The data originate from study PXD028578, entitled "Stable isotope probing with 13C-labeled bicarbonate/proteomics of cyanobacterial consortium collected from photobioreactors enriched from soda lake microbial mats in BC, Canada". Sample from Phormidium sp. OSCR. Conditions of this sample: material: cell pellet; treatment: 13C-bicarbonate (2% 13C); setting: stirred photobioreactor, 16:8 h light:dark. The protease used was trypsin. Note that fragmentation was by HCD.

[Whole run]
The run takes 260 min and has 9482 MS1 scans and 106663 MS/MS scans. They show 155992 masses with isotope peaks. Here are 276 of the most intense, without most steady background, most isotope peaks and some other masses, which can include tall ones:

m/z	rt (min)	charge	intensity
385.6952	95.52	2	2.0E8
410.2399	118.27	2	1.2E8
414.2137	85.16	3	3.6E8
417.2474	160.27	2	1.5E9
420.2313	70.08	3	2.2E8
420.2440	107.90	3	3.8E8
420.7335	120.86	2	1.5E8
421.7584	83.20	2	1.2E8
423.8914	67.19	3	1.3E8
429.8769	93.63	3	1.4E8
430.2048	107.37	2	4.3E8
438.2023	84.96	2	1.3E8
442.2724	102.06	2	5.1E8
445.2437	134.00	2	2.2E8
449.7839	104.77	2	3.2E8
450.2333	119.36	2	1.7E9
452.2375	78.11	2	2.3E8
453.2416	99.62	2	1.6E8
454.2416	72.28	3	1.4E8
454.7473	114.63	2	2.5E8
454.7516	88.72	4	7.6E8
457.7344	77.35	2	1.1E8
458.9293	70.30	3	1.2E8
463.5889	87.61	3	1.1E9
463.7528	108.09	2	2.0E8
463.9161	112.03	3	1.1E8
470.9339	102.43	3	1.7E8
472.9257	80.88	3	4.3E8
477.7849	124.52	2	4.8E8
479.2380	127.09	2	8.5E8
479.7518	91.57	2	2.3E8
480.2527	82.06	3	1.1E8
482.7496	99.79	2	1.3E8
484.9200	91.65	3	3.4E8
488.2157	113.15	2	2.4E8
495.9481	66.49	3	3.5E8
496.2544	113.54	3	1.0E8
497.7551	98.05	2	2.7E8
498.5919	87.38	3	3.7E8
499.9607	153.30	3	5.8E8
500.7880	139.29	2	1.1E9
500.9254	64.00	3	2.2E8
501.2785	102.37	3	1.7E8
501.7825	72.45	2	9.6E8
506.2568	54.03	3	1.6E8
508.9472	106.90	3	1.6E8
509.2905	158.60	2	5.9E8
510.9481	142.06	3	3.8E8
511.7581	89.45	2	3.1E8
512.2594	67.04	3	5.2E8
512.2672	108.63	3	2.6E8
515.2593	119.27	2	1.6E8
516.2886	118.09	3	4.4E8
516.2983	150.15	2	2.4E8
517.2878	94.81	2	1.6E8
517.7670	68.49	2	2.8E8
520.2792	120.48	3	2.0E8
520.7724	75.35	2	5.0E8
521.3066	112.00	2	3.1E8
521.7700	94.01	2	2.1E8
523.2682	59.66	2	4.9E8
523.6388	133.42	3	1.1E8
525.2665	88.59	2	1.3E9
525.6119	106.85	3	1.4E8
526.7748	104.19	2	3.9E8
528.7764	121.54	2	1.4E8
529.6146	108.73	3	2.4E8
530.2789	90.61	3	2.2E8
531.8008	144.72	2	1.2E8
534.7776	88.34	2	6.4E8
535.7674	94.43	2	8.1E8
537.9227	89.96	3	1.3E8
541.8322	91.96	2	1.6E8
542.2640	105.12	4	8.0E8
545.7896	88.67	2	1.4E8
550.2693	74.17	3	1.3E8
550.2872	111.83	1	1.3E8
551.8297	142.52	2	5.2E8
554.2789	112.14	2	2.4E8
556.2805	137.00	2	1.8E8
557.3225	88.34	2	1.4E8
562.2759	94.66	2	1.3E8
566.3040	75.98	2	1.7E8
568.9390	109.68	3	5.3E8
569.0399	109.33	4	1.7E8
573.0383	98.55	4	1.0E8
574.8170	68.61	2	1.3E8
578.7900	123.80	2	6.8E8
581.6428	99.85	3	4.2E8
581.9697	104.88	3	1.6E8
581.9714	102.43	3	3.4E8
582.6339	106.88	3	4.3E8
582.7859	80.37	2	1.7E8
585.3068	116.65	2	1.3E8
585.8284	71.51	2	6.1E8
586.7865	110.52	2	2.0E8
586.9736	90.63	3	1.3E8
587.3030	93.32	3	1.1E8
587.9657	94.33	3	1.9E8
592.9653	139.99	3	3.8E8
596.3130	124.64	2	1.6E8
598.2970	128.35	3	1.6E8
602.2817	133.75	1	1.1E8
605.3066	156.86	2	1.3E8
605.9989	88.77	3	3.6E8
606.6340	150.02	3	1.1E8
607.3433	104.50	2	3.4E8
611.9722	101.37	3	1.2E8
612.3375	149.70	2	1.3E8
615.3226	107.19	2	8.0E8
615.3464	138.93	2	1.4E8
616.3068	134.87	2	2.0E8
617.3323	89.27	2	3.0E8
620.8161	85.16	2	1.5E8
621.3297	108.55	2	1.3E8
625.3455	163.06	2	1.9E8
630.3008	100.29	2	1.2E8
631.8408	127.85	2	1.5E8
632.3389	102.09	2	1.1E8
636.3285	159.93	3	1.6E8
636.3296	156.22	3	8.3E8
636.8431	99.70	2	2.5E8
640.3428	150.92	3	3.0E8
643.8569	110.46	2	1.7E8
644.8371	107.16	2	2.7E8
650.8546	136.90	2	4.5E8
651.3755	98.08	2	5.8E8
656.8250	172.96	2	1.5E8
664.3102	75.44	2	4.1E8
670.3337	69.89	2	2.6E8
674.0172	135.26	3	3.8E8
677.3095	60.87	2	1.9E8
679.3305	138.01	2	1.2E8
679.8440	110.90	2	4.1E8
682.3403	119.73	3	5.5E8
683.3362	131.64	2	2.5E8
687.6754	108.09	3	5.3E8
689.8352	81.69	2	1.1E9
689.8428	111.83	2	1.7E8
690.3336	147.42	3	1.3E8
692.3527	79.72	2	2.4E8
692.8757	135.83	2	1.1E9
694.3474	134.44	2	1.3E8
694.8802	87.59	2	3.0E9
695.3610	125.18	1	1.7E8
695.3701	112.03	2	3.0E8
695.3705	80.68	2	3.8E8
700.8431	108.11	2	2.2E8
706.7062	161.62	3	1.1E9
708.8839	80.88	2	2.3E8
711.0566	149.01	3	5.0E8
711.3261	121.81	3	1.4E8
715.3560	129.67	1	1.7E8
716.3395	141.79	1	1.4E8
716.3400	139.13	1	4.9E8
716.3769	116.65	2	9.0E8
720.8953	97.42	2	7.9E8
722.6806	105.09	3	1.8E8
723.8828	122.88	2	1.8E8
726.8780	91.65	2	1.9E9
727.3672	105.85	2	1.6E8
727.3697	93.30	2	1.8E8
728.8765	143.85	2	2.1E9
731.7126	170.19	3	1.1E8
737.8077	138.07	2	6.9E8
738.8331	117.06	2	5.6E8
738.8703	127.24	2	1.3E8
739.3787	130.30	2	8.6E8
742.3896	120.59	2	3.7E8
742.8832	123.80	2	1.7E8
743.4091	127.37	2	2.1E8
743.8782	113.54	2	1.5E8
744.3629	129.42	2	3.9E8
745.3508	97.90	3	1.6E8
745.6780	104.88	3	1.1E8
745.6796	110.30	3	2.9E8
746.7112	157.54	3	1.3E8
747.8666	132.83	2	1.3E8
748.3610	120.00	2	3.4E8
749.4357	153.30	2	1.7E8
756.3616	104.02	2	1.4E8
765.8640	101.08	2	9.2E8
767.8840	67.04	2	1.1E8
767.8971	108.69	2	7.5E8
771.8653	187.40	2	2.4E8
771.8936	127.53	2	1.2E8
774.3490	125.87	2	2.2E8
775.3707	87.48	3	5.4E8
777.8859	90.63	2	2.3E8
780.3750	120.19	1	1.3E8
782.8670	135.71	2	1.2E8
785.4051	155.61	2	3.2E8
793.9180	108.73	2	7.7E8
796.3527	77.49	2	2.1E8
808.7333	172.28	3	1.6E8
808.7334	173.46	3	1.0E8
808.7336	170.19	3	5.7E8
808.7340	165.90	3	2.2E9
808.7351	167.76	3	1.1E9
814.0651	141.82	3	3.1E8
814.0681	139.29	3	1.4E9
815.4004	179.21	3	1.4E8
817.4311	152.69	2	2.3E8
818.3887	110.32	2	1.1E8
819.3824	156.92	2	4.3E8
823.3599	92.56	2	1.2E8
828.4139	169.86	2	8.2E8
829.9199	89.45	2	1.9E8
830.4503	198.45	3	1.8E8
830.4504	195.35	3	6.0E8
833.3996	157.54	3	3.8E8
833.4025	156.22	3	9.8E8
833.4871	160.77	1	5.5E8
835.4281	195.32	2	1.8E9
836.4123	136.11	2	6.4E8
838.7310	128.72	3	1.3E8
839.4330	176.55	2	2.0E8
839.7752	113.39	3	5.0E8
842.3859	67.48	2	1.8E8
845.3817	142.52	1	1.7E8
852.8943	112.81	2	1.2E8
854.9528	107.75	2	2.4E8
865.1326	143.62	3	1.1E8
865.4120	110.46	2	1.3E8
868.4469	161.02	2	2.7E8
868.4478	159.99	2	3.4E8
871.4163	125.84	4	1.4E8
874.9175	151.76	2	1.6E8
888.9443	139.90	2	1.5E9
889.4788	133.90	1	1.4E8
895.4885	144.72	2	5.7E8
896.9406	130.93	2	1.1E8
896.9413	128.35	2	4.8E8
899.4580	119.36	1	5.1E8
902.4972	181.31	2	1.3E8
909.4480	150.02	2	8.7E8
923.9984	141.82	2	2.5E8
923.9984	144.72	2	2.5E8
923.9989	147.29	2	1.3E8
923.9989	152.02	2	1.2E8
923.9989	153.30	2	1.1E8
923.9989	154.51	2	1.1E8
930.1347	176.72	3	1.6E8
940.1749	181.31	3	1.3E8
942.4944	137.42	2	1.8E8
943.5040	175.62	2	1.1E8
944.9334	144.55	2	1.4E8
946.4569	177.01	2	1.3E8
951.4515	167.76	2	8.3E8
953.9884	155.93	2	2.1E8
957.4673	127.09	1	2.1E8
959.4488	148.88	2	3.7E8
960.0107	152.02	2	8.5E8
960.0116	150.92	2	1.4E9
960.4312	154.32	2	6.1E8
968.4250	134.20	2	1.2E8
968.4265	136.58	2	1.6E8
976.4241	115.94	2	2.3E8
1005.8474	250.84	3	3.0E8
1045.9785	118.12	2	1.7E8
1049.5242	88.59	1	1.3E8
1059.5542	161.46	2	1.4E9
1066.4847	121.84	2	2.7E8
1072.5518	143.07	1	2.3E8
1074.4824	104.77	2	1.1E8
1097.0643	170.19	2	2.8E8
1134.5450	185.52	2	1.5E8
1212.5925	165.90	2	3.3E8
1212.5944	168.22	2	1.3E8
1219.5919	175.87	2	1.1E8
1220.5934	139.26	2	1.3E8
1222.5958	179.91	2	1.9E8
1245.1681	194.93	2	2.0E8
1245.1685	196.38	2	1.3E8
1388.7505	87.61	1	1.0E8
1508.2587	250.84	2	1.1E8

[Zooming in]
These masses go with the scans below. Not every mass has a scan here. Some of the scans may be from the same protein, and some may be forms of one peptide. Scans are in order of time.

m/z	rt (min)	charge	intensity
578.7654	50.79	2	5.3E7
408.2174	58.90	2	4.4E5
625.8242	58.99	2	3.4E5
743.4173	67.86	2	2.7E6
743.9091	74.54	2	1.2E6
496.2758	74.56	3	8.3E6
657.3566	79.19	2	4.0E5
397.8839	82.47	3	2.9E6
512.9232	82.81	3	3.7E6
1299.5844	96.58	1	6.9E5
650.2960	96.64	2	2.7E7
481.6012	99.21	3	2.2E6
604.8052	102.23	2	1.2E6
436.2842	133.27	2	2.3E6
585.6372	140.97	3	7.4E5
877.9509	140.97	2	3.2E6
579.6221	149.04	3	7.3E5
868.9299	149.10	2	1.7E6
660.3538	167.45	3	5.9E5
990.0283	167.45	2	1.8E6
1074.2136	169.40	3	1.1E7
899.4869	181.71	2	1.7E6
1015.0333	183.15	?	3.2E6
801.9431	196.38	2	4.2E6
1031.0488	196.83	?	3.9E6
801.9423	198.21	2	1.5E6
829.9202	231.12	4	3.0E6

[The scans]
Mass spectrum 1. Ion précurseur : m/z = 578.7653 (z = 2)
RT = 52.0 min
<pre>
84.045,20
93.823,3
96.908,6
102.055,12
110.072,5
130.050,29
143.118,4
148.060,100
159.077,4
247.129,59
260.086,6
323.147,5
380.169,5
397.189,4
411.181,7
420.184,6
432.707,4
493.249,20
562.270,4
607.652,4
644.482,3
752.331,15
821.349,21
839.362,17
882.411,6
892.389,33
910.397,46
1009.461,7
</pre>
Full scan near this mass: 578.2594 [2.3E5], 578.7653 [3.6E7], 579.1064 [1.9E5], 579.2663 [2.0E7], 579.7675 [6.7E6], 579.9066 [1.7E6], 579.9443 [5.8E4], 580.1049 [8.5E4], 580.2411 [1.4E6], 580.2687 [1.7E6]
Peak labels: 148.060 [y1]; 247.129 [y2]; 323.147 [b3]; 380.169 [b4]; 493.249 [b5]; 752.331 [b8]; 839.362 [b9]; 420.184 [b9^2]; 910.397 [b10]; 1009.461 [b11]; 130.050 [y1-18]; 562.270 [b6-18]; 821.349 [b9-18]; 411.181 [b9-18^2]; 892.389 [b10-18]; 882.411 [a10]; 159.077 [SA internal]; 260.086 [SGD internal]; 84.045 [imm. E-18]; 102.055 [imm. E]; 110.072 [imm. H]
Sequence: ANHGLSGDSAVE
Chance of being right: 99%

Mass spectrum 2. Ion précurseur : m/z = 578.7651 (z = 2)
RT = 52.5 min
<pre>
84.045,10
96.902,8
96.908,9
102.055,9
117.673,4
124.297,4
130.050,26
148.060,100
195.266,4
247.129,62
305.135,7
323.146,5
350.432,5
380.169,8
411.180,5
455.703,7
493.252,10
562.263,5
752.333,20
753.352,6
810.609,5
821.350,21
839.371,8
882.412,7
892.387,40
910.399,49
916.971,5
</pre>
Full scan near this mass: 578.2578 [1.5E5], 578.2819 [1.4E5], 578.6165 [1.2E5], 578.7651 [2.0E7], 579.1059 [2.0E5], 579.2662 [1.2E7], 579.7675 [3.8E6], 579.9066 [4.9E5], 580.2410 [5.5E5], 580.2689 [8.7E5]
The same precursor as scan 1. Shared peaks include that scan's b3, b4, b5, b8, b9, b10, y1 and y2.
Peak labels: 148.060 [y1]; 247.129 [y2]; 323.146 [b3]; 380.169 [b4]; 493.252 [b5]; 752.333 [b8]; 839.371 [b9]; 910.399 [b10]; 455.703 [b10^2]; 130.050 [y1-18]; 305.135 [b3-18]; 821.350 [b9-18]; 411.180 [b9-18^2]; 892.387 [b10-18]; 882.412 [a10]; 84.045 [imm. E-18]; 102.055 [imm. E]
Sequence: ANHGLSGDSAVE
Chance of being right: 99%

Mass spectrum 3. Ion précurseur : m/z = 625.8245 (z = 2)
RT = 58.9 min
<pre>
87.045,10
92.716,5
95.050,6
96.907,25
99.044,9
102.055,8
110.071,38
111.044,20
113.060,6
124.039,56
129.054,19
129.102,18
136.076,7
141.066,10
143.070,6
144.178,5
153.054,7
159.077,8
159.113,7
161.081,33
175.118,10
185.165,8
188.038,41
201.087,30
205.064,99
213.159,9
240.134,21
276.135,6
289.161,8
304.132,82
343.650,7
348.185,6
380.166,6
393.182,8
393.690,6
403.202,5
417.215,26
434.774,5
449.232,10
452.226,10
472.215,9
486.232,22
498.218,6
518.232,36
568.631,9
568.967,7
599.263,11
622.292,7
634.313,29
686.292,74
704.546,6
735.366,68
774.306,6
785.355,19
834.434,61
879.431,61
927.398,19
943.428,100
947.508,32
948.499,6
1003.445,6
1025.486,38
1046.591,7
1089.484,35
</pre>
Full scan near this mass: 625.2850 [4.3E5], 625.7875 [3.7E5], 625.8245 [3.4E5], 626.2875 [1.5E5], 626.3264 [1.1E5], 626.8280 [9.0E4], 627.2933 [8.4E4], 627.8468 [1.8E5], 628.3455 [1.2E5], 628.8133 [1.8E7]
Peak labels: 348.185 [y4]; 449.232 [y5]; 634.313 [y7]; 735.366 [y8]; 834.434 [y9]; 947.508 [y10]; 1046.591 [y11]; 205.064 [b2]; 304.132 [b3]; 417.215 [b4]; 129.102 [y1-18]; 141.066 [b2-64]; 240.134 [b3-64]; 276.135 [a3]
Sequence: GM(+15.99)VLVTGQTGSGK
Chance of being right: 99%

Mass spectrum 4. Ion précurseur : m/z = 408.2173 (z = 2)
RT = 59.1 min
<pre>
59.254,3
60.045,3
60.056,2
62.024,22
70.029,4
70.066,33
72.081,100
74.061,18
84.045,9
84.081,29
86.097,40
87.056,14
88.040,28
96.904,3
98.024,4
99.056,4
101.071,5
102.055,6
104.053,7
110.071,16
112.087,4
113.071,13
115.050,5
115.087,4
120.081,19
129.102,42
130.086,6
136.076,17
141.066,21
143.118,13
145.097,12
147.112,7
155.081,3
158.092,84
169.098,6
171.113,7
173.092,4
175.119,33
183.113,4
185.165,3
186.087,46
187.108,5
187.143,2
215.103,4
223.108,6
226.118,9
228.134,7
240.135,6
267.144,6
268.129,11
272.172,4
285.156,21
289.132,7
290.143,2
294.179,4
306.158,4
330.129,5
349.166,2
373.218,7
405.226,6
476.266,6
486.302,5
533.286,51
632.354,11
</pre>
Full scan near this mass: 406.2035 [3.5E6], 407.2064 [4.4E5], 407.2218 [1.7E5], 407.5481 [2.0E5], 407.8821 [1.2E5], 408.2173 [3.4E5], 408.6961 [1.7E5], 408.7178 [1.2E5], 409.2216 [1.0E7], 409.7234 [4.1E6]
Peak labels: 175.119 [y1]; 373.218 [y3]; 486.302 [y4]; 215.103 [b2]; 330.129 [b3]; 158.092 [y1-17]; 187.108 [a2]; 70.066 [imm. P]; 72.081 [imm. V]; 74.061 [imm. T]; 86.097 [imm. L/I]; 88.040 [imm. D]; 112.087 [imm. R-17]
Sequence: VDDLPTR
Chance of being right: 85%

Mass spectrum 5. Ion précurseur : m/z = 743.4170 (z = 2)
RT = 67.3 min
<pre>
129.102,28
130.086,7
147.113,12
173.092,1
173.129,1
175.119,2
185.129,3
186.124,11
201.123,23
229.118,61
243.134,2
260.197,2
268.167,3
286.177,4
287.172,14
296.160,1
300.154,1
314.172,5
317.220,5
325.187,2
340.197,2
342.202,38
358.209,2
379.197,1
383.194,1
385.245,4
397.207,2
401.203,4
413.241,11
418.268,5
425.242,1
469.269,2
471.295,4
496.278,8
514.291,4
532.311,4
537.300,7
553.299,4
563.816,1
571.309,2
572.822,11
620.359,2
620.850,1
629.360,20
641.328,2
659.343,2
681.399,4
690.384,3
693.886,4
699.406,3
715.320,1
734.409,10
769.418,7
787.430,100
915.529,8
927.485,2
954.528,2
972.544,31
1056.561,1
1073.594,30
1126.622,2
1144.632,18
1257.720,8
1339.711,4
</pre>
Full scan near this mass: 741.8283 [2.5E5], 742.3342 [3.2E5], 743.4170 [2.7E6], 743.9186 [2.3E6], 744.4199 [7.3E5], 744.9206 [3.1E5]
Peak labels: 147.113 [y1]; 260.197 [y2]; 317.220 [y3]; 418.268 [y4]; 532.311 [y5]; 690.384 [y7]; 787.430 [y8]; 915.529 [y9]; 972.544 [y10]; 1073.594 [y11]; 537.300 [y11^2]; 1144.632 [y12]; 572.822 [y12^2]; 1257.720 [y13]; 629.360 [y13^2]; 693.886 [y14^2]; 229.118 [b2]; 342.202 [b3]; 413.241 [b4]; 514.291 [b5]; 571.309 [b6]; 699.406 [b7]; 954.528 [b10]; 1339.711 [b14]; 129.102 [y1-18]; 130.086 [y1-17]; 769.418 [y8-18]; 1056.561 [y11-17]; 1126.622 [y12-18]; 563.816 [y12-18^2]; 620.359 [y13-18^2]; 620.850 [y13-17^2]; 496.278 [b5-18]; 553.299 [b6-18]; 681.399 [b7-18]; 201.123 [a2]; 385.245 [a4]; 734.409 [parent-18^2]; 173.092 [AT internal]; 185.129 [LA internal]; 186.124 [GK internal]; 243.134 [EL internal]; 268.167 [LAT-18 internal]; 286.177 [LAT internal]; 287.172 [TGK internal]; 296.160 [ELA-18 internal]; 314.172 [ELA internal]; 340.197 [GKPG internal]; 358.209 [ATGK internal]
Sequence: VELATGKPGTNTGLK
Chance of being right: 99%

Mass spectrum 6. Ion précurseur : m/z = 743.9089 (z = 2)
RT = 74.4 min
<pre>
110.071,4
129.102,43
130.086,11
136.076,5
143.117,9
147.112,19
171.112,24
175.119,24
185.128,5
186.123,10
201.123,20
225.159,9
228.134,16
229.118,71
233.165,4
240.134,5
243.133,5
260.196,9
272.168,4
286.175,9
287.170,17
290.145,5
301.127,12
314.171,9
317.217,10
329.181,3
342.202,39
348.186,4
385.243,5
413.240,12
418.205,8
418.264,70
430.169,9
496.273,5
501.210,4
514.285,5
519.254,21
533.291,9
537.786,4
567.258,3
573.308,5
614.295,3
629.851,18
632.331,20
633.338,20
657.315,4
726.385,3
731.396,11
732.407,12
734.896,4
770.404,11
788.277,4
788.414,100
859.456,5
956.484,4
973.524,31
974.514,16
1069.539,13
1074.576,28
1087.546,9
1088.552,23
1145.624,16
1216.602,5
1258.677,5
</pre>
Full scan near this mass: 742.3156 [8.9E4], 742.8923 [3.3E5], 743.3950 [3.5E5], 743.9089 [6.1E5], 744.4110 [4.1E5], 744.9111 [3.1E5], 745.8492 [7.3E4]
Against scan 5, the neutral mass is about 0.98 Da heavier. Shared peaks include scan 5's b2, b3, b4, b5, y1, y2, y3 and y4. Moved by the same mass, divided by the ion's charge: scan 5's y5 to 533.291, y8 to 788.414, y10 to 973.524, y11 to 1074.576, y11^2 to 537.786.
Peak labels: 147.112 [y1]; 260.196 [y2]; 317.217 [y3]; 418.264 [y4]; 533.291 [y5]; 788.414 [y8]; 973.524 [y10]; 1074.576 [y11]; 537.786 [y11^2]; 1145.624 [y12]; 573.308 [y12^2]; 629.851 [y13^2]; 229.118 [b2]; 342.202 [b3]; 413.240 [b4]; 514.285 [b5]; 1069.539 [b11]; 129.102 [y1-18]; 130.086 [y1-17]; 770.404 [y8-18]; 496.273 [b5-18]; 201.123 [a2]; 385.243 [a4]; 734.896 [parent-18^2]; 143.117 [GL-28 internal]; 171.112 [GL internal]; 185.128 [LA internal]; 186.123 [GK internal]; 243.133 [EL internal]; 286.175 [LAT internal]; 287.170 [TGK internal]; 314.171 [ELA internal]
Sequence: VELATGKPGTN(+0.98)TGLK
Chance of being right: 99%

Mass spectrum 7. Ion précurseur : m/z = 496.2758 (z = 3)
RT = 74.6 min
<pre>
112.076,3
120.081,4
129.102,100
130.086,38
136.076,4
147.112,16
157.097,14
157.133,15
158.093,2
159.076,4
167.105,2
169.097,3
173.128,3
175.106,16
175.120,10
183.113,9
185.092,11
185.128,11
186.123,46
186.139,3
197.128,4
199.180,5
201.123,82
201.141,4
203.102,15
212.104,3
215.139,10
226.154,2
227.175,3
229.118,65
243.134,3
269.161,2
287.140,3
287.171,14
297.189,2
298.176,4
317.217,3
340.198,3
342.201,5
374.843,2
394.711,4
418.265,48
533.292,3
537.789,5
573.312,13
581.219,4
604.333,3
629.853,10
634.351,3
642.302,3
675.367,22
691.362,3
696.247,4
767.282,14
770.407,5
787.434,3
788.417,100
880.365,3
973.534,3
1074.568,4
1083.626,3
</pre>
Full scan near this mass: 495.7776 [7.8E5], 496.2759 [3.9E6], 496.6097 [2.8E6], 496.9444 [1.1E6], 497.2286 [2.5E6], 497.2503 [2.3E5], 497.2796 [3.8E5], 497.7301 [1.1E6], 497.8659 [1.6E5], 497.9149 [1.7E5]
Same neutral mass as scan 6, at another charge and at about the same time. The peaks in common include scan 6's y4, y5, y8, y10, y11, y11^2, y12^2 and y13^2.
Peak labels: 147.112 [y1]; 317.217 [y3]; 418.265 [y4]; 533.292 [y5]; 691.362 [y7]; 788.417 [y8]; 394.711 [y8^2]; 973.534 [y10]; 1074.568 [y11]; 537.789 [y11^2]; 573.312 [y12^2]; 629.853 [y13^2]; 229.118 [b2]; 342.201 [b3]; 129.102 [y1-18]; 130.086 [y1-17]; 770.407 [y8-18]; 201.123 [a2]; 157.133 [LA-28 internal]; 159.076 [TG internal]; 185.128 [LA internal]; 186.123 [GK internal]; 215.139 [EL-28 internal]; 226.154 [KP internal]; 243.134 [EL internal]; 269.161 [TGK-18 internal]; 287.171 [TGK internal]; 340.198 [GKPG internal]
Sequence: VELATGKPGTN(+0.98)TGLK
Chance of being right: 99%

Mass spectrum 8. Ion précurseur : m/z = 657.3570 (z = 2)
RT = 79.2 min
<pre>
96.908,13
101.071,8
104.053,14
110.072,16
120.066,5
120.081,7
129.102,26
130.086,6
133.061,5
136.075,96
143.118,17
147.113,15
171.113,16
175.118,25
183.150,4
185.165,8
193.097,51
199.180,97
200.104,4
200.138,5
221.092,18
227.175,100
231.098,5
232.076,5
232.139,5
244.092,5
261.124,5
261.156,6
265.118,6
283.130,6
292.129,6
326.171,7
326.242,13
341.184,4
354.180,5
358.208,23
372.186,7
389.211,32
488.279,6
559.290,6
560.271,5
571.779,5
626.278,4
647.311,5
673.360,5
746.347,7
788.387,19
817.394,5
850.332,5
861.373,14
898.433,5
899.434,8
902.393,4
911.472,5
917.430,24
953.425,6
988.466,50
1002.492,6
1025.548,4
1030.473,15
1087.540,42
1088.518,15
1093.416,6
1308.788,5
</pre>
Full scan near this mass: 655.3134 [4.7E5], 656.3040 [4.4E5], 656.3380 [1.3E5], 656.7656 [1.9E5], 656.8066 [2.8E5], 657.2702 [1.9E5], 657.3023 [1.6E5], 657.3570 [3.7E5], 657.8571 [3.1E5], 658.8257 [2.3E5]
Peak labels: 147.113 [y1]; 389.211 [y3]; 488.279 [y4]; 673.360 [y6]; 788.387 [y7]; 917.430 [y8]; 988.466 [y9]; 1087.540 [y10]; 227.175 [b2]; 326.242 [b3]; 129.102 [y1-18]; 130.086 [y1-17]; 372.186 [y3-17]; 199.180 [a2]; 143.118 [VA-28 internal]; 171.113 [VA internal]; 101.071 [imm. Q]
Sequence: ILVAEDNAVNQK
Chance of being right: 99%

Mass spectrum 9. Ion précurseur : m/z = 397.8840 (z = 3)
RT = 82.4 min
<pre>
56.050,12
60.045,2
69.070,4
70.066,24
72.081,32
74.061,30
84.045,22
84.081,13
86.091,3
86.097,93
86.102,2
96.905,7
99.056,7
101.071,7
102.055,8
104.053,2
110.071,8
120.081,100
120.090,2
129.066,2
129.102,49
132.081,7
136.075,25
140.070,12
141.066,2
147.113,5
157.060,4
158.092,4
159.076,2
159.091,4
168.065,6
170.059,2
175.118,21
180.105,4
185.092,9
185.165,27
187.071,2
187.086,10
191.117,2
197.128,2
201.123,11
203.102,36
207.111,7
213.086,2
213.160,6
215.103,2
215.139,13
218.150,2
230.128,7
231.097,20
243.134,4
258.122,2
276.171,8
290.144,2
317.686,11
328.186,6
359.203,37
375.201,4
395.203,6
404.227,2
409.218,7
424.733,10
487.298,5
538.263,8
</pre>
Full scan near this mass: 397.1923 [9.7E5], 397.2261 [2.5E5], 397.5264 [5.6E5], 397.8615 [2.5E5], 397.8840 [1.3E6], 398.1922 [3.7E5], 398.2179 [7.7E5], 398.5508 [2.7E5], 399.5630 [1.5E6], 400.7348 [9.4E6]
Peak labels: 175.118 [y1]; 359.203 [y3]; 180.105 [y3^2]; 487.298 [y4]; 317.686 [y5^2]; 375.201 [y6^2]; 424.733 [y7^2]; 231.097 [b2]; 158.092 [y1-17]; 213.086 [b2-18]; 74.061 [a1]; 203.102 [a2]; 185.092 [PS internal]; 185.165 [IV-28 internal]; 213.160 [IV internal]; 215.103 [VD internal]; 215.139 [EI-28 internal]; 243.134 [EI internal]; 276.171 [FK internal]; 328.186 [IVD internal]; 60.045 [imm. S]; 70.066 [imm. P]; 72.081 [imm. V]; 84.045 [imm. E-18]; 84.081 [imm. K-17]; 86.097 [imm. L/I]; 102.055 [imm. E]; 120.081 [imm. F]
Sequence: TEIVDFKPSR
Chance of being right: 99%

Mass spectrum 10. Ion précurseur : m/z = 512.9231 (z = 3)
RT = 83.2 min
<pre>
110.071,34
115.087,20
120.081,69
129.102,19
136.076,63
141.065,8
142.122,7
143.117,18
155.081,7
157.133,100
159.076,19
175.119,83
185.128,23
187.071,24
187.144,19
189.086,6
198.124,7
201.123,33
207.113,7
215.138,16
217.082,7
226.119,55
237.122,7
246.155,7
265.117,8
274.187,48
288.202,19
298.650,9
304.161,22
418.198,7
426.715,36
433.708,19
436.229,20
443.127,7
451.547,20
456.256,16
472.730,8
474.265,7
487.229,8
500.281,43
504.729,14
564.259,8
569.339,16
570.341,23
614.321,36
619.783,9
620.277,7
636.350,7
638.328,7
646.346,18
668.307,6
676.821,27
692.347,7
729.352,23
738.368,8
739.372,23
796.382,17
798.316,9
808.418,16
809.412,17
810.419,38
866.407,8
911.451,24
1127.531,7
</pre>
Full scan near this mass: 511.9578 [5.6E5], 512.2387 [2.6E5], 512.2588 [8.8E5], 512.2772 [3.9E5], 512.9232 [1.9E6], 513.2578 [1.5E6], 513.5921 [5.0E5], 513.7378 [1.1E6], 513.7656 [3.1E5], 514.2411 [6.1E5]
Peak labels: 175.119 [y1]; 274.187 [y2]; 500.281 [y4]; 614.321 [y5]; 729.352 [y6]; 866.407 [y7]; 433.708 [y7^2]; 1127.531 [y9]; 564.259 [y9^2]; 676.821 [y11^2]; 451.547 [y11^3]; 185.128 [b2]; 808.418 [b7]; 619.783 [y10-17^2]; 668.307 [y11-17^2]; 157.133 [a2]; 198.124 [PQ-28 internal]; 226.119 [PQ internal]; 487.229 [PQFN internal]; 110.071 [imm. H]; 120.081 [imm. F]
Sequence: ALPQFNHDNPEVR
Chance of being right: 99%

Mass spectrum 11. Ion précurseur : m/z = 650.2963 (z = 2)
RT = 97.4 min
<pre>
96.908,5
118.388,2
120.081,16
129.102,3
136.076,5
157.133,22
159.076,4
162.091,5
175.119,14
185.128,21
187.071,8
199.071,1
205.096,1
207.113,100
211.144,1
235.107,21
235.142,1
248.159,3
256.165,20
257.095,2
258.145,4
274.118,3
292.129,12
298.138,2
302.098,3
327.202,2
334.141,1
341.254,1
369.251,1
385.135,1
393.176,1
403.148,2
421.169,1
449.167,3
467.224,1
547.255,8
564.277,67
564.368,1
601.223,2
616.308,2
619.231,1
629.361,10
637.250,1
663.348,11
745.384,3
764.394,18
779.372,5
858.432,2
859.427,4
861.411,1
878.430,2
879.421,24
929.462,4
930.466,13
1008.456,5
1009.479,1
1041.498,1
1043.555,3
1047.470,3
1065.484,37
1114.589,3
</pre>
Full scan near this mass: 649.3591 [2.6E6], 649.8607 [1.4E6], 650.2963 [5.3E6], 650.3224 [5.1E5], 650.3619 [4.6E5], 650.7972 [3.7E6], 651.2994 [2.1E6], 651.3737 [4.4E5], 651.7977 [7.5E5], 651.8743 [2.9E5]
Peak labels: 175.119 [y1]; 467.224 [y3]; 564.277 [y4]; 663.348 [y5]; 764.394 [y6]; 879.421 [y7]; 1008.456 [y8]; 1065.484 [y9]; 235.107 [b2]; 292.129 [b3]; 421.169 [b4]; 637.250 [b6]; 547.255 [y4-17]; 861.411 [y7-18]; 1047.470 [y9-18]; 274.118 [b3-18]; 619.231 [b6-18]; 207.113 [a2]; 393.176 [a4]; 159.076 [GE-28 internal]; 187.071 [GE internal]; 205.096 [FG internal]; 302.098 [GED internal]; 334.141 [FGE internal]; 403.148 [GEDT internal]; 449.167 [FGED internal]; 120.081 [imm. F]; 136.076 [imm. Y]
Sequence: SFGEDTVPYER
Chance of being right: 99%

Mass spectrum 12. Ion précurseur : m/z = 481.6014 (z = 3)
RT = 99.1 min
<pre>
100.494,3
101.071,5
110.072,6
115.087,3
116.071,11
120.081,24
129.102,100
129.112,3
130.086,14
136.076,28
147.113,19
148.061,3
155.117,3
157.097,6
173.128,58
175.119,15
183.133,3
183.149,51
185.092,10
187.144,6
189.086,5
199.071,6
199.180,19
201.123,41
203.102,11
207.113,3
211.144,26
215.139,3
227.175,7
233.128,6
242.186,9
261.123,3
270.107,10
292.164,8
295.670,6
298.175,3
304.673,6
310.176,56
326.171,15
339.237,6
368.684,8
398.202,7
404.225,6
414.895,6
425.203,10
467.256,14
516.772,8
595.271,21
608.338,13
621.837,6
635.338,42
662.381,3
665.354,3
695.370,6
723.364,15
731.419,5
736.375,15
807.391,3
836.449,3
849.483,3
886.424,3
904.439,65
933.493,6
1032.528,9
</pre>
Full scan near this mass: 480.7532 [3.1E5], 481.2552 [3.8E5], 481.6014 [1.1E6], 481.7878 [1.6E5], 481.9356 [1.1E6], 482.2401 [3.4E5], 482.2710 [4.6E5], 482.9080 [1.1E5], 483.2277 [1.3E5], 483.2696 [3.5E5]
Peak labels: 147.113 [y1]; 310.176 [y2]; 425.203 [y3]; 635.338 [y5]; 807.391 [y7]; 904.439 [y8]; 1032.528 [y9]; 516.772 [y9^2]; 621.837 [y11^2]; 414.895 [y11^3]; 665.354 [y12^2]; 201.123 [b2]; 298.175 [b3]; 129.102 [y1-18]; 130.086 [y1-17]; 292.164 [y2-18]; 886.424 [y8-18]; 173.128 [a2]; 157.097 [SP-28 internal]; 183.149 [PI-28 internal]; 185.092 [SP internal]; 211.144 [PI internal]; 242.186 [IK internal]; 270.107 [PGD internal]; 326.171 [DPI internal]; 339.237 [PIK internal]; 398.202 [KPGD internal]; 595.271 [PGDPID internal]; 608.338 [PIKPGD internal]; 136.076 [imm. Y]
Sequence: ISPIKPGDPIDYK
Chance of being right: 99%

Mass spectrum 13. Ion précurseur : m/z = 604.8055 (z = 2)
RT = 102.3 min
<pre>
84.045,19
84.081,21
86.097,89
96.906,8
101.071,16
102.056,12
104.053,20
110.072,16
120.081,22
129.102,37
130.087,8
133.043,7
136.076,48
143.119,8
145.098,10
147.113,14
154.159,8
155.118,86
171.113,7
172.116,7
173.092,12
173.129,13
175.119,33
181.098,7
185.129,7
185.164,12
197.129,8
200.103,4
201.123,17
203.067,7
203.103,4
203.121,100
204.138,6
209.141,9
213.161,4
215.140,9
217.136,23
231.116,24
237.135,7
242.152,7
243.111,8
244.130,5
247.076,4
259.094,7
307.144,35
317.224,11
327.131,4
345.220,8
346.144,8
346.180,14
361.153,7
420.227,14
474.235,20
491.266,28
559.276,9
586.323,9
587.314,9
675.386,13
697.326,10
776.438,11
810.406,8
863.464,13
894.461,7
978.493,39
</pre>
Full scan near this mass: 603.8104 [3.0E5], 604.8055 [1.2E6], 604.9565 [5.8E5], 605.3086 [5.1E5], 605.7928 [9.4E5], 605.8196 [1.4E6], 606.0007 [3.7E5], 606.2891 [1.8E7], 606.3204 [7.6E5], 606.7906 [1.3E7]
Peak labels: 147.113 [y1]; 307.144 [y2]; 420.227 [y3]; 491.266 [y4]; 675.386 [y6]; 776.438 [y7]; 863.464 [y8]; 978.493 [y9]; 231.116 [b2]; 346.144 [b3]; 129.102 [y1-18]; 130.087 [y1-17]; 474.235 [y4-17]; 203.121 [a2]; 145.098 [TA-28 internal]; 173.092 [TA internal]; 185.129 [AI internal]; 203.067 [DS internal]; 247.076 [MD internal]; 84.081 [imm. K-17]; 86.097 [imm. L/I]; 104.053 [imm. M]; 133.043 [imm. C(cam)]
Sequence: VMDSTAIALC(+57.02)K
Chance of being right: 99%

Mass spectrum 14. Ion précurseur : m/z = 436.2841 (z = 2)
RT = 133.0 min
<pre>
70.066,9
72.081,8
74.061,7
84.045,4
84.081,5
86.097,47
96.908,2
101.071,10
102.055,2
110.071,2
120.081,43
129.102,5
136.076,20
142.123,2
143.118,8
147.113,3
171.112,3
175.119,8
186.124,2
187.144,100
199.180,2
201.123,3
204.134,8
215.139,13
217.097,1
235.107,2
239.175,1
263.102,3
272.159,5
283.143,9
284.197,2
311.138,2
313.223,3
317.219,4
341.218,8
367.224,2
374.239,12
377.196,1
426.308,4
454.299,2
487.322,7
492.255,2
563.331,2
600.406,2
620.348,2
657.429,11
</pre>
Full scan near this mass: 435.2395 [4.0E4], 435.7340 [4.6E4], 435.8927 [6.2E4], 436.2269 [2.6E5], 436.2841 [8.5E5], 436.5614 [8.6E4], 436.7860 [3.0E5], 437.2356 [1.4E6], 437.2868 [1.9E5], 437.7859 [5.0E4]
Peak labels: 147.113 [y1]; 204.134 [y2]; 317.219 [y3]; 374.239 [y4]; 487.322 [y5]; 600.406 [y6]; 657.429 [y7]; 215.139 [b2]; 272.159 [b3]; 129.102 [y1-18]; 186.124 [y2-18]; 74.061 [a1]; 187.144 [a2]; 143.118 [LG-28 internal]; 171.112 [LG internal]; 284.197 [LGL internal]; 341.218 [GLIG internal]; 84.081 [imm. K-17]; 86.097 [imm. L/I]
Sequence: TLGLIGLGK
Chance of being right: 95%
Close rivals: TLGIIGLGK 5%
These differ only by I and L, which have the same mass.

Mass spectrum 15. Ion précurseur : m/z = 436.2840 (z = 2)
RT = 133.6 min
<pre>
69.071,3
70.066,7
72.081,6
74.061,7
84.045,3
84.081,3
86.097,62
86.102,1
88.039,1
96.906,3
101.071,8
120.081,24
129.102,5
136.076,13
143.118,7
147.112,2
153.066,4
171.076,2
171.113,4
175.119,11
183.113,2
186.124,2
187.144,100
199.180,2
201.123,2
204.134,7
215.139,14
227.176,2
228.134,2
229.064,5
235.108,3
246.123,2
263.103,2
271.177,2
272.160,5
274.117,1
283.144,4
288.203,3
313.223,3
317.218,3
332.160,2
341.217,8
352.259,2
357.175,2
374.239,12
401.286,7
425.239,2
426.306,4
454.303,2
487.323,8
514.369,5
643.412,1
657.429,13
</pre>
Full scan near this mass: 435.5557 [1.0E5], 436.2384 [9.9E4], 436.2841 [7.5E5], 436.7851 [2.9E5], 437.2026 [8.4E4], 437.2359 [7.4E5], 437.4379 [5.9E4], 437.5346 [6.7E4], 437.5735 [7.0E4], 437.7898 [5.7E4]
The same precursor as scan 14. Recurring here: scan 14's b2, b3, y1, y2, y3, y4, y5 and y7.
Peak labels: 147.112 [y1]; 204.134 [y2]; 317.218 [y3]; 374.239 [y4]; 487.323 [y5]; 657.429 [y7]; 215.139 [b2]; 272.160 [b3]; 129.102 [y1-18]; 186.124 [y2-18]; 74.061 [a1]; 187.144 [a2]; 143.118 [LG-28 internal]; 171.113 [LG internal]; 199.180 [LI-28 internal]; 227.176 [LI internal]; 228.134 [GLG internal]; 341.217 [GLIG internal]; 84.081 [imm. K-17]; 86.097 [imm. L/I]
Sequence: TLGLIGLGK
Chance of being right: 95%
Close rivals: TLGIIGLGK 5%
These differ only by I and L, which have the same mass.

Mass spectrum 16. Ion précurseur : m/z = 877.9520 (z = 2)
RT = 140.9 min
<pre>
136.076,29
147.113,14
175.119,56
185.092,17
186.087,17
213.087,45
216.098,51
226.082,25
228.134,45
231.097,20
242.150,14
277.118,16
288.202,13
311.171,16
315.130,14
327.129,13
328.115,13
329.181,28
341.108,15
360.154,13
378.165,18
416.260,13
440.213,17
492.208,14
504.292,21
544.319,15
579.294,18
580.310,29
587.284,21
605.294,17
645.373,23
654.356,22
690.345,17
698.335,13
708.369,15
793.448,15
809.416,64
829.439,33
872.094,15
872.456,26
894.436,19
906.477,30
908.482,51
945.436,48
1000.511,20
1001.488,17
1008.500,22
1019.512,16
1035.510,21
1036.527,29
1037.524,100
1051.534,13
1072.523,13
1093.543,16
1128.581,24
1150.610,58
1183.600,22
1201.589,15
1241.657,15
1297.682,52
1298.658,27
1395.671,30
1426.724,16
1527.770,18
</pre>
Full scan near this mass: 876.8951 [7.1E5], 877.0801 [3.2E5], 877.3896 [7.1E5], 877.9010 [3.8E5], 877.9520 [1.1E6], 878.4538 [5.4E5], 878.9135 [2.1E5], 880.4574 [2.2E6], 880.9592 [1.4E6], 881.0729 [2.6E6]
Peak labels: 147.113 [y1]; 580.310 [y5]; 708.369 [y6]; 809.416 [y7]; 908.482 [y8]; 1037.524 [y9]; 1150.610 [y10]; 1297.682 [y11]; 1426.724 [y12]; 1527.770 [y13]; 228.134 [b2]; 329.181 [b3]; 605.294 [b5]; 1019.512 [y9-18]; 311.171 [b3-18]; 440.213 [b4-18]; 587.284 [b5-18]; 360.154 [TEF-18 internal]; 378.165 [TEF internal]; 492.208 [NTEF internal]; 136.076 [imm. Y]
Sequence: INTEFIEVTQGNYVK
Chance of being right: 99%

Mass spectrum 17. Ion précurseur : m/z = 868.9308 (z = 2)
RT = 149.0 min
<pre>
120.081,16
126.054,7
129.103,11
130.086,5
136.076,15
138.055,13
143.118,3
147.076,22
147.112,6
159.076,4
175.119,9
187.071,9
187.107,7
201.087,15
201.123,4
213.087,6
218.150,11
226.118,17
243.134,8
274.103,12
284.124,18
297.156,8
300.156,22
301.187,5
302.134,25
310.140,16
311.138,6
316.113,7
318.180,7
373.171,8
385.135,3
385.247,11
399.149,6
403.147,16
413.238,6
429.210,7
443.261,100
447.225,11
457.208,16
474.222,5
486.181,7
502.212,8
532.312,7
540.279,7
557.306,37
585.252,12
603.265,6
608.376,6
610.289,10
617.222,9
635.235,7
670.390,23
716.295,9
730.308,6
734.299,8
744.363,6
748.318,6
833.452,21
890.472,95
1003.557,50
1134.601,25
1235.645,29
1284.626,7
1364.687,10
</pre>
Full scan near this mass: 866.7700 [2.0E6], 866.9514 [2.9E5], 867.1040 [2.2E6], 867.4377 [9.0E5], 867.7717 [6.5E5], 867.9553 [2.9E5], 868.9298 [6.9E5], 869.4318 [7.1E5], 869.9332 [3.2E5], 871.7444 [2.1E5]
Peak labels: 147.112 [y1]; 218.150 [y2]; 443.261 [y4]; 557.306 [y5]; 670.390 [y6]; 833.452 [y7]; 890.472 [y8]; 1003.557 [y9]; 1134.601 [y10]; 1235.645 [y11]; 1364.687 [y12]; 187.107 [b2]; 302.134 [b3]; 373.171 [b4]; 502.212 [b5]; 603.265 [b6]; 734.299 [b7]; 129.103 [y1-18]; 130.086 [y1-17]; 201.123 [y2-17]; 540.279 [y5-17]; 284.124 [b3-18]; 585.252 [b6-18]; 716.295 [b7-18]; 474.222 [a5]; 159.076 [DA-28 internal]; 187.071 [DA internal]; 201.087 [AE internal]; 226.118 [PQ internal]; 274.103 [SDA internal]; 297.156 [PQA internal]; 316.113 [DAE internal]; 403.147 [SDAE internal]; 136.076 [imm. Y]
Sequence: VSDAETMLGYINPQAK
Chance of being right: 99%

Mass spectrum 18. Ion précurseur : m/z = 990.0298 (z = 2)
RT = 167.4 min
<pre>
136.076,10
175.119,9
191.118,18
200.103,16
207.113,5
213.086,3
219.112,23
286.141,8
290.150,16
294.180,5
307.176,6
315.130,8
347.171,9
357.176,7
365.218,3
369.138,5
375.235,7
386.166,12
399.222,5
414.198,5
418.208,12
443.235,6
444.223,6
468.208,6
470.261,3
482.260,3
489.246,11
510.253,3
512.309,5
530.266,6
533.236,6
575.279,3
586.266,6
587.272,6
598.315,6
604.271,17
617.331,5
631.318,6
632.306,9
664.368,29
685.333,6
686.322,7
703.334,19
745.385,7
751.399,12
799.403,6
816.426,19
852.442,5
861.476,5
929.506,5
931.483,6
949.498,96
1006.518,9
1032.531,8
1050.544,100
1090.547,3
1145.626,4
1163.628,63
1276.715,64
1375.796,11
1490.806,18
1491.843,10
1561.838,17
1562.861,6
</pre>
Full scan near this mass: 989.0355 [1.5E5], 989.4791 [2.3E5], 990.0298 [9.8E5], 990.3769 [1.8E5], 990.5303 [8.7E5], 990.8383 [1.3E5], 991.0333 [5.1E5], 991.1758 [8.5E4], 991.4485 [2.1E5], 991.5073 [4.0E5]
Peak labels: 294.180 [y2]; 365.218 [y3]; 664.368 [y6]; 751.399 [y7]; 852.442 [y8]; 949.498 [y9]; 1050.544 [y10]; 1163.628 [y11]; 1276.715 [y12]; 1490.806 [y14]; 1561.838 [y15]; 219.112 [b2]; 290.150 [b3]; 418.208 [b4]; 489.246 [b5]; 604.271 [b6]; 703.334 [b7]; 816.426 [b8]; 929.506 [b9]; 931.483 [y9-18]; 1032.531 [y10-18]; 1145.626 [y11-18]; 586.266 [b6-18]; 685.333 [b7-18]; 799.403 [b8-17]; 191.118 [a2]; 200.103 [AQ internal]; 286.141 [ADV internal]; 315.130 [QAD internal]; 347.171 [FAQ internal]; 386.166 [AQAD internal]; 399.222 [ADVL internal]; 414.198 [QADV internal]
Sequence: AFAQADVLITPTSPTTAFK
Chance of being right: 99%

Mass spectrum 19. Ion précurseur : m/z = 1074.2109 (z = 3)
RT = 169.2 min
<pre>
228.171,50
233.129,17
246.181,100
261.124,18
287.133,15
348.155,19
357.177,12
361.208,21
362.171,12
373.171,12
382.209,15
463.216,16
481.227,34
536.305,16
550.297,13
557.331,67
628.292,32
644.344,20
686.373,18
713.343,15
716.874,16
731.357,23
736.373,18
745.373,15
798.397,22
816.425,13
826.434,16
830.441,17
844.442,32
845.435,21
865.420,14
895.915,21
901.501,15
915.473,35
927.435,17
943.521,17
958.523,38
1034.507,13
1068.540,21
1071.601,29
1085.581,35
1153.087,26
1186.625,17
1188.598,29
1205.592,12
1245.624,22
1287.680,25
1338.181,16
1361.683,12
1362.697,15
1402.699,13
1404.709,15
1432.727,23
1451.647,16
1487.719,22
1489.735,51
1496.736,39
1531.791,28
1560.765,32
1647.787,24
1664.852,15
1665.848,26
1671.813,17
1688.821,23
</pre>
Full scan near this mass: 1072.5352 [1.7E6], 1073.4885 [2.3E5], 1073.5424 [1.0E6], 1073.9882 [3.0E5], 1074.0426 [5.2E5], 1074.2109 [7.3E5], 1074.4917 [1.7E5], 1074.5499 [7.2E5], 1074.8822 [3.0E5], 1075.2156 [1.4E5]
Peak labels: 736.373 [y6]; 1496.736 [y26^2]; 1688.821 [y15-18]; 1487.719 [y26-18^2]; 1068.540 [parent-17^3]
Sequence: DIVEEVLDVEFILGDTCDRPLLDDLFAR
Chance of being right: 55%
Close rivals: MSSLMASVILSQNGIEPIC(+57.02)QIAC(+57.02)RDRNR via the M+1 peak 5%
Another sequence also explains some of the peaks.

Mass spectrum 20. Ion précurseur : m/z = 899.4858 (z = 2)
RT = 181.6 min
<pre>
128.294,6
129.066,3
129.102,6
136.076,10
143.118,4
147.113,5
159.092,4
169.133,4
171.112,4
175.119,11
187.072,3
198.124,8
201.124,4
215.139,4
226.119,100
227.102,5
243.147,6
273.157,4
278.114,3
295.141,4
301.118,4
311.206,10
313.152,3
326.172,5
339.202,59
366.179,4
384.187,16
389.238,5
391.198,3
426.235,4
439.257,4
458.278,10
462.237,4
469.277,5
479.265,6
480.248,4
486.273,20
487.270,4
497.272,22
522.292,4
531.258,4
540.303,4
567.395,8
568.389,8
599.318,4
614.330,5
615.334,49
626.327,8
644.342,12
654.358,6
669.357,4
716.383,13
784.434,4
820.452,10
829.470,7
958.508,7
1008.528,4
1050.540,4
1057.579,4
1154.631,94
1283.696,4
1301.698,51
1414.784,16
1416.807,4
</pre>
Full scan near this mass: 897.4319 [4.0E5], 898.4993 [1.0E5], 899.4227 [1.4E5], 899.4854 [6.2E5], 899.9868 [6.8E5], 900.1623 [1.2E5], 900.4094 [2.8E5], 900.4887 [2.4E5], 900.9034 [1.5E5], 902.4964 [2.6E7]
Peak labels: 147.113 [y1]; 389.238 [y3]; 615.334 [y5]; 716.383 [y6]; 829.470 [y7]; 958.508 [y8]; 1057.579 [y9]; 1154.631 [y10]; 1301.698 [y11]; 1414.784 [y12]; 820.452 [y14^2]; 384.187 [b4]; 497.272 [b5]; 644.342 [b6]; 129.102 [y1-18]; 1283.696 [y11-18]; 366.179 [b4-18]; 479.265 [b5-18]; 480.248 [b5-17]; 626.327 [b6-18]; 469.277 [a5]; 198.124 [PQ-28 internal]; 215.139 [LT internal]; 226.119 [PQ internal]; 227.102 [PE internal]; 295.141 [SPQ-18 internal]; 313.152 [SPQ internal]; 326.172 [PVE internal]; 339.202 [PQI internal]; 426.235 [SPQI internal]; 439.257 [PVEL internal]; 486.273 [PQIF internal]; 540.303 [PVELT internal]
Sequence: ASPQIFPVELTPELEK
Chance of being right: 99%

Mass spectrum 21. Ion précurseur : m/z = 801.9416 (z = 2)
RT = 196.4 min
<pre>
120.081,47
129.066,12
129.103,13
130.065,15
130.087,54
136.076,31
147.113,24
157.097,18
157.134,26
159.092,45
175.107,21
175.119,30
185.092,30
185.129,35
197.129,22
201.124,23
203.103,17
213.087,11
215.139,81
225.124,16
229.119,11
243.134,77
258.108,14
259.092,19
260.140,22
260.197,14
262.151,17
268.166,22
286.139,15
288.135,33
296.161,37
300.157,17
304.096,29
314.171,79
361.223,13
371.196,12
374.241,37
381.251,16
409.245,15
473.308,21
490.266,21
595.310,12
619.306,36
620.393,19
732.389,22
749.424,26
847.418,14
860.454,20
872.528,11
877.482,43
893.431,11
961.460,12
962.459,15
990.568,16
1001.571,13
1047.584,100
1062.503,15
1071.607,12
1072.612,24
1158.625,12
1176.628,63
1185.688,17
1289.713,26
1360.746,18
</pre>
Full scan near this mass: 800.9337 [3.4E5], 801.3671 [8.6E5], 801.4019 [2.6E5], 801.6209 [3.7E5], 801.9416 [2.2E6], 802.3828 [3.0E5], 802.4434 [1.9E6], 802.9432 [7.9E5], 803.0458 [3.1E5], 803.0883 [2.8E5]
Peak labels: -
Sequence: none found

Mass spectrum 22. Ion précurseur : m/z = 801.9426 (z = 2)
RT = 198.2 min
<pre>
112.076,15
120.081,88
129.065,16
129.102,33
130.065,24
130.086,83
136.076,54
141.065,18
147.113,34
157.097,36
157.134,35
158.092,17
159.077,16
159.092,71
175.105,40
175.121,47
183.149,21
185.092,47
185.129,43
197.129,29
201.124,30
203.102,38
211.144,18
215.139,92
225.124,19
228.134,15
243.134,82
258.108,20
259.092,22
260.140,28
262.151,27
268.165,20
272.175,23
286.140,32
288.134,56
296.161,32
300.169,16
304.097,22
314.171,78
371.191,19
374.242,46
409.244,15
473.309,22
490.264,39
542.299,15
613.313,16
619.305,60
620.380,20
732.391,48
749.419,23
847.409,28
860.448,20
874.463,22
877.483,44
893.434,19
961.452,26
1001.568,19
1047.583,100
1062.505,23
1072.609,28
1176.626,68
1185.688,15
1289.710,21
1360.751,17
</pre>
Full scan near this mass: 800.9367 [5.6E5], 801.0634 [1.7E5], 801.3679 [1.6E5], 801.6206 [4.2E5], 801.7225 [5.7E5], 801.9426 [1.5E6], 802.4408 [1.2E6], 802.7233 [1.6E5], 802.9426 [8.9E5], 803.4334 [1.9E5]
Peak labels: -
Sequence: no reliable match

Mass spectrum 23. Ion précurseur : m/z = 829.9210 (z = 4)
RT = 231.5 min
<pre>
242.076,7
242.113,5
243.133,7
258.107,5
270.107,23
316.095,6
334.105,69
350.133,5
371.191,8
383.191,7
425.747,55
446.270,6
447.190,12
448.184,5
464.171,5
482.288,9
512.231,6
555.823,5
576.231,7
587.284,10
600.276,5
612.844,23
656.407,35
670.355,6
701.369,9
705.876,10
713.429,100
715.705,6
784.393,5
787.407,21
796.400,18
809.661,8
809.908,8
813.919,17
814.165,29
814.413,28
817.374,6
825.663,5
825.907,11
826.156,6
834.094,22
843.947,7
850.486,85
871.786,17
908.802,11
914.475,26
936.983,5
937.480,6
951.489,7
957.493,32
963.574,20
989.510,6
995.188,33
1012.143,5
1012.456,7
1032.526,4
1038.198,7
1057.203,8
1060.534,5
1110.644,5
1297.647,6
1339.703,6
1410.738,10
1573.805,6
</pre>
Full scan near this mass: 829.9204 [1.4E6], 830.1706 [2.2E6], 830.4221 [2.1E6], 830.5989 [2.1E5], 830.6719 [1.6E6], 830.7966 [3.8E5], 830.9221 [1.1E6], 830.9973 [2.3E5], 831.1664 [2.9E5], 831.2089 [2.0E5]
Peak labels: -
Sequence: unknown

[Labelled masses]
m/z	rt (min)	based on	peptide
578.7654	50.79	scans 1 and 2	ANHGLSGDSAVE
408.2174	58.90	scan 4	VDDLPTR
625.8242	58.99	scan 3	GM(+15.99)VLVTGQTGSGK
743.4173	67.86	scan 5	VELATGKPGTNTGLK
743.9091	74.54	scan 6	VELATGKPGTN(+0.98)TGLK
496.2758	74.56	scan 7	VELATGKPGTN(+0.98)TGLK
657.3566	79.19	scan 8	ILVAEDNAVNQK
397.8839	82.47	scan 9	TEIVDFKPSR
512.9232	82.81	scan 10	ALPQFNHDNPEVR
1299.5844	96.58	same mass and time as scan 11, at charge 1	SFGEDTVPYER
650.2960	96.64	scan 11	SFGEDTVPYER
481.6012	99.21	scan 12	ISPIKPGDPIDYK
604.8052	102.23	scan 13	VMDSTAIALC(+57.02)K
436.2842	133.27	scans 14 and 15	TLGLIGLGK
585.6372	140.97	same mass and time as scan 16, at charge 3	INTEFIEVTQGNYVK
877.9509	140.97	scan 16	INTEFIEVTQGNYVK
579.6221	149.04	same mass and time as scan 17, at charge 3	VSDAETMLGYINPQAK
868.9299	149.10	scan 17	VSDAETMLGYINPQAK
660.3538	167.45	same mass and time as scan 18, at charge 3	AFAQADVLITPTSPTTAFK
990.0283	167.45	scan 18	AFAQADVLITPTSPTTAFK
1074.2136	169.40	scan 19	DIVEEVLDVEFILGDTCDRPLLDDLFAR (uncertain)
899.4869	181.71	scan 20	ASPQIFPVELTPELEK
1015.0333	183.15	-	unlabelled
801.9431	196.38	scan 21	unlabelled
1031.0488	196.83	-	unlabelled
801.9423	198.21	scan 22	unlabelled
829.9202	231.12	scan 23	unlabelled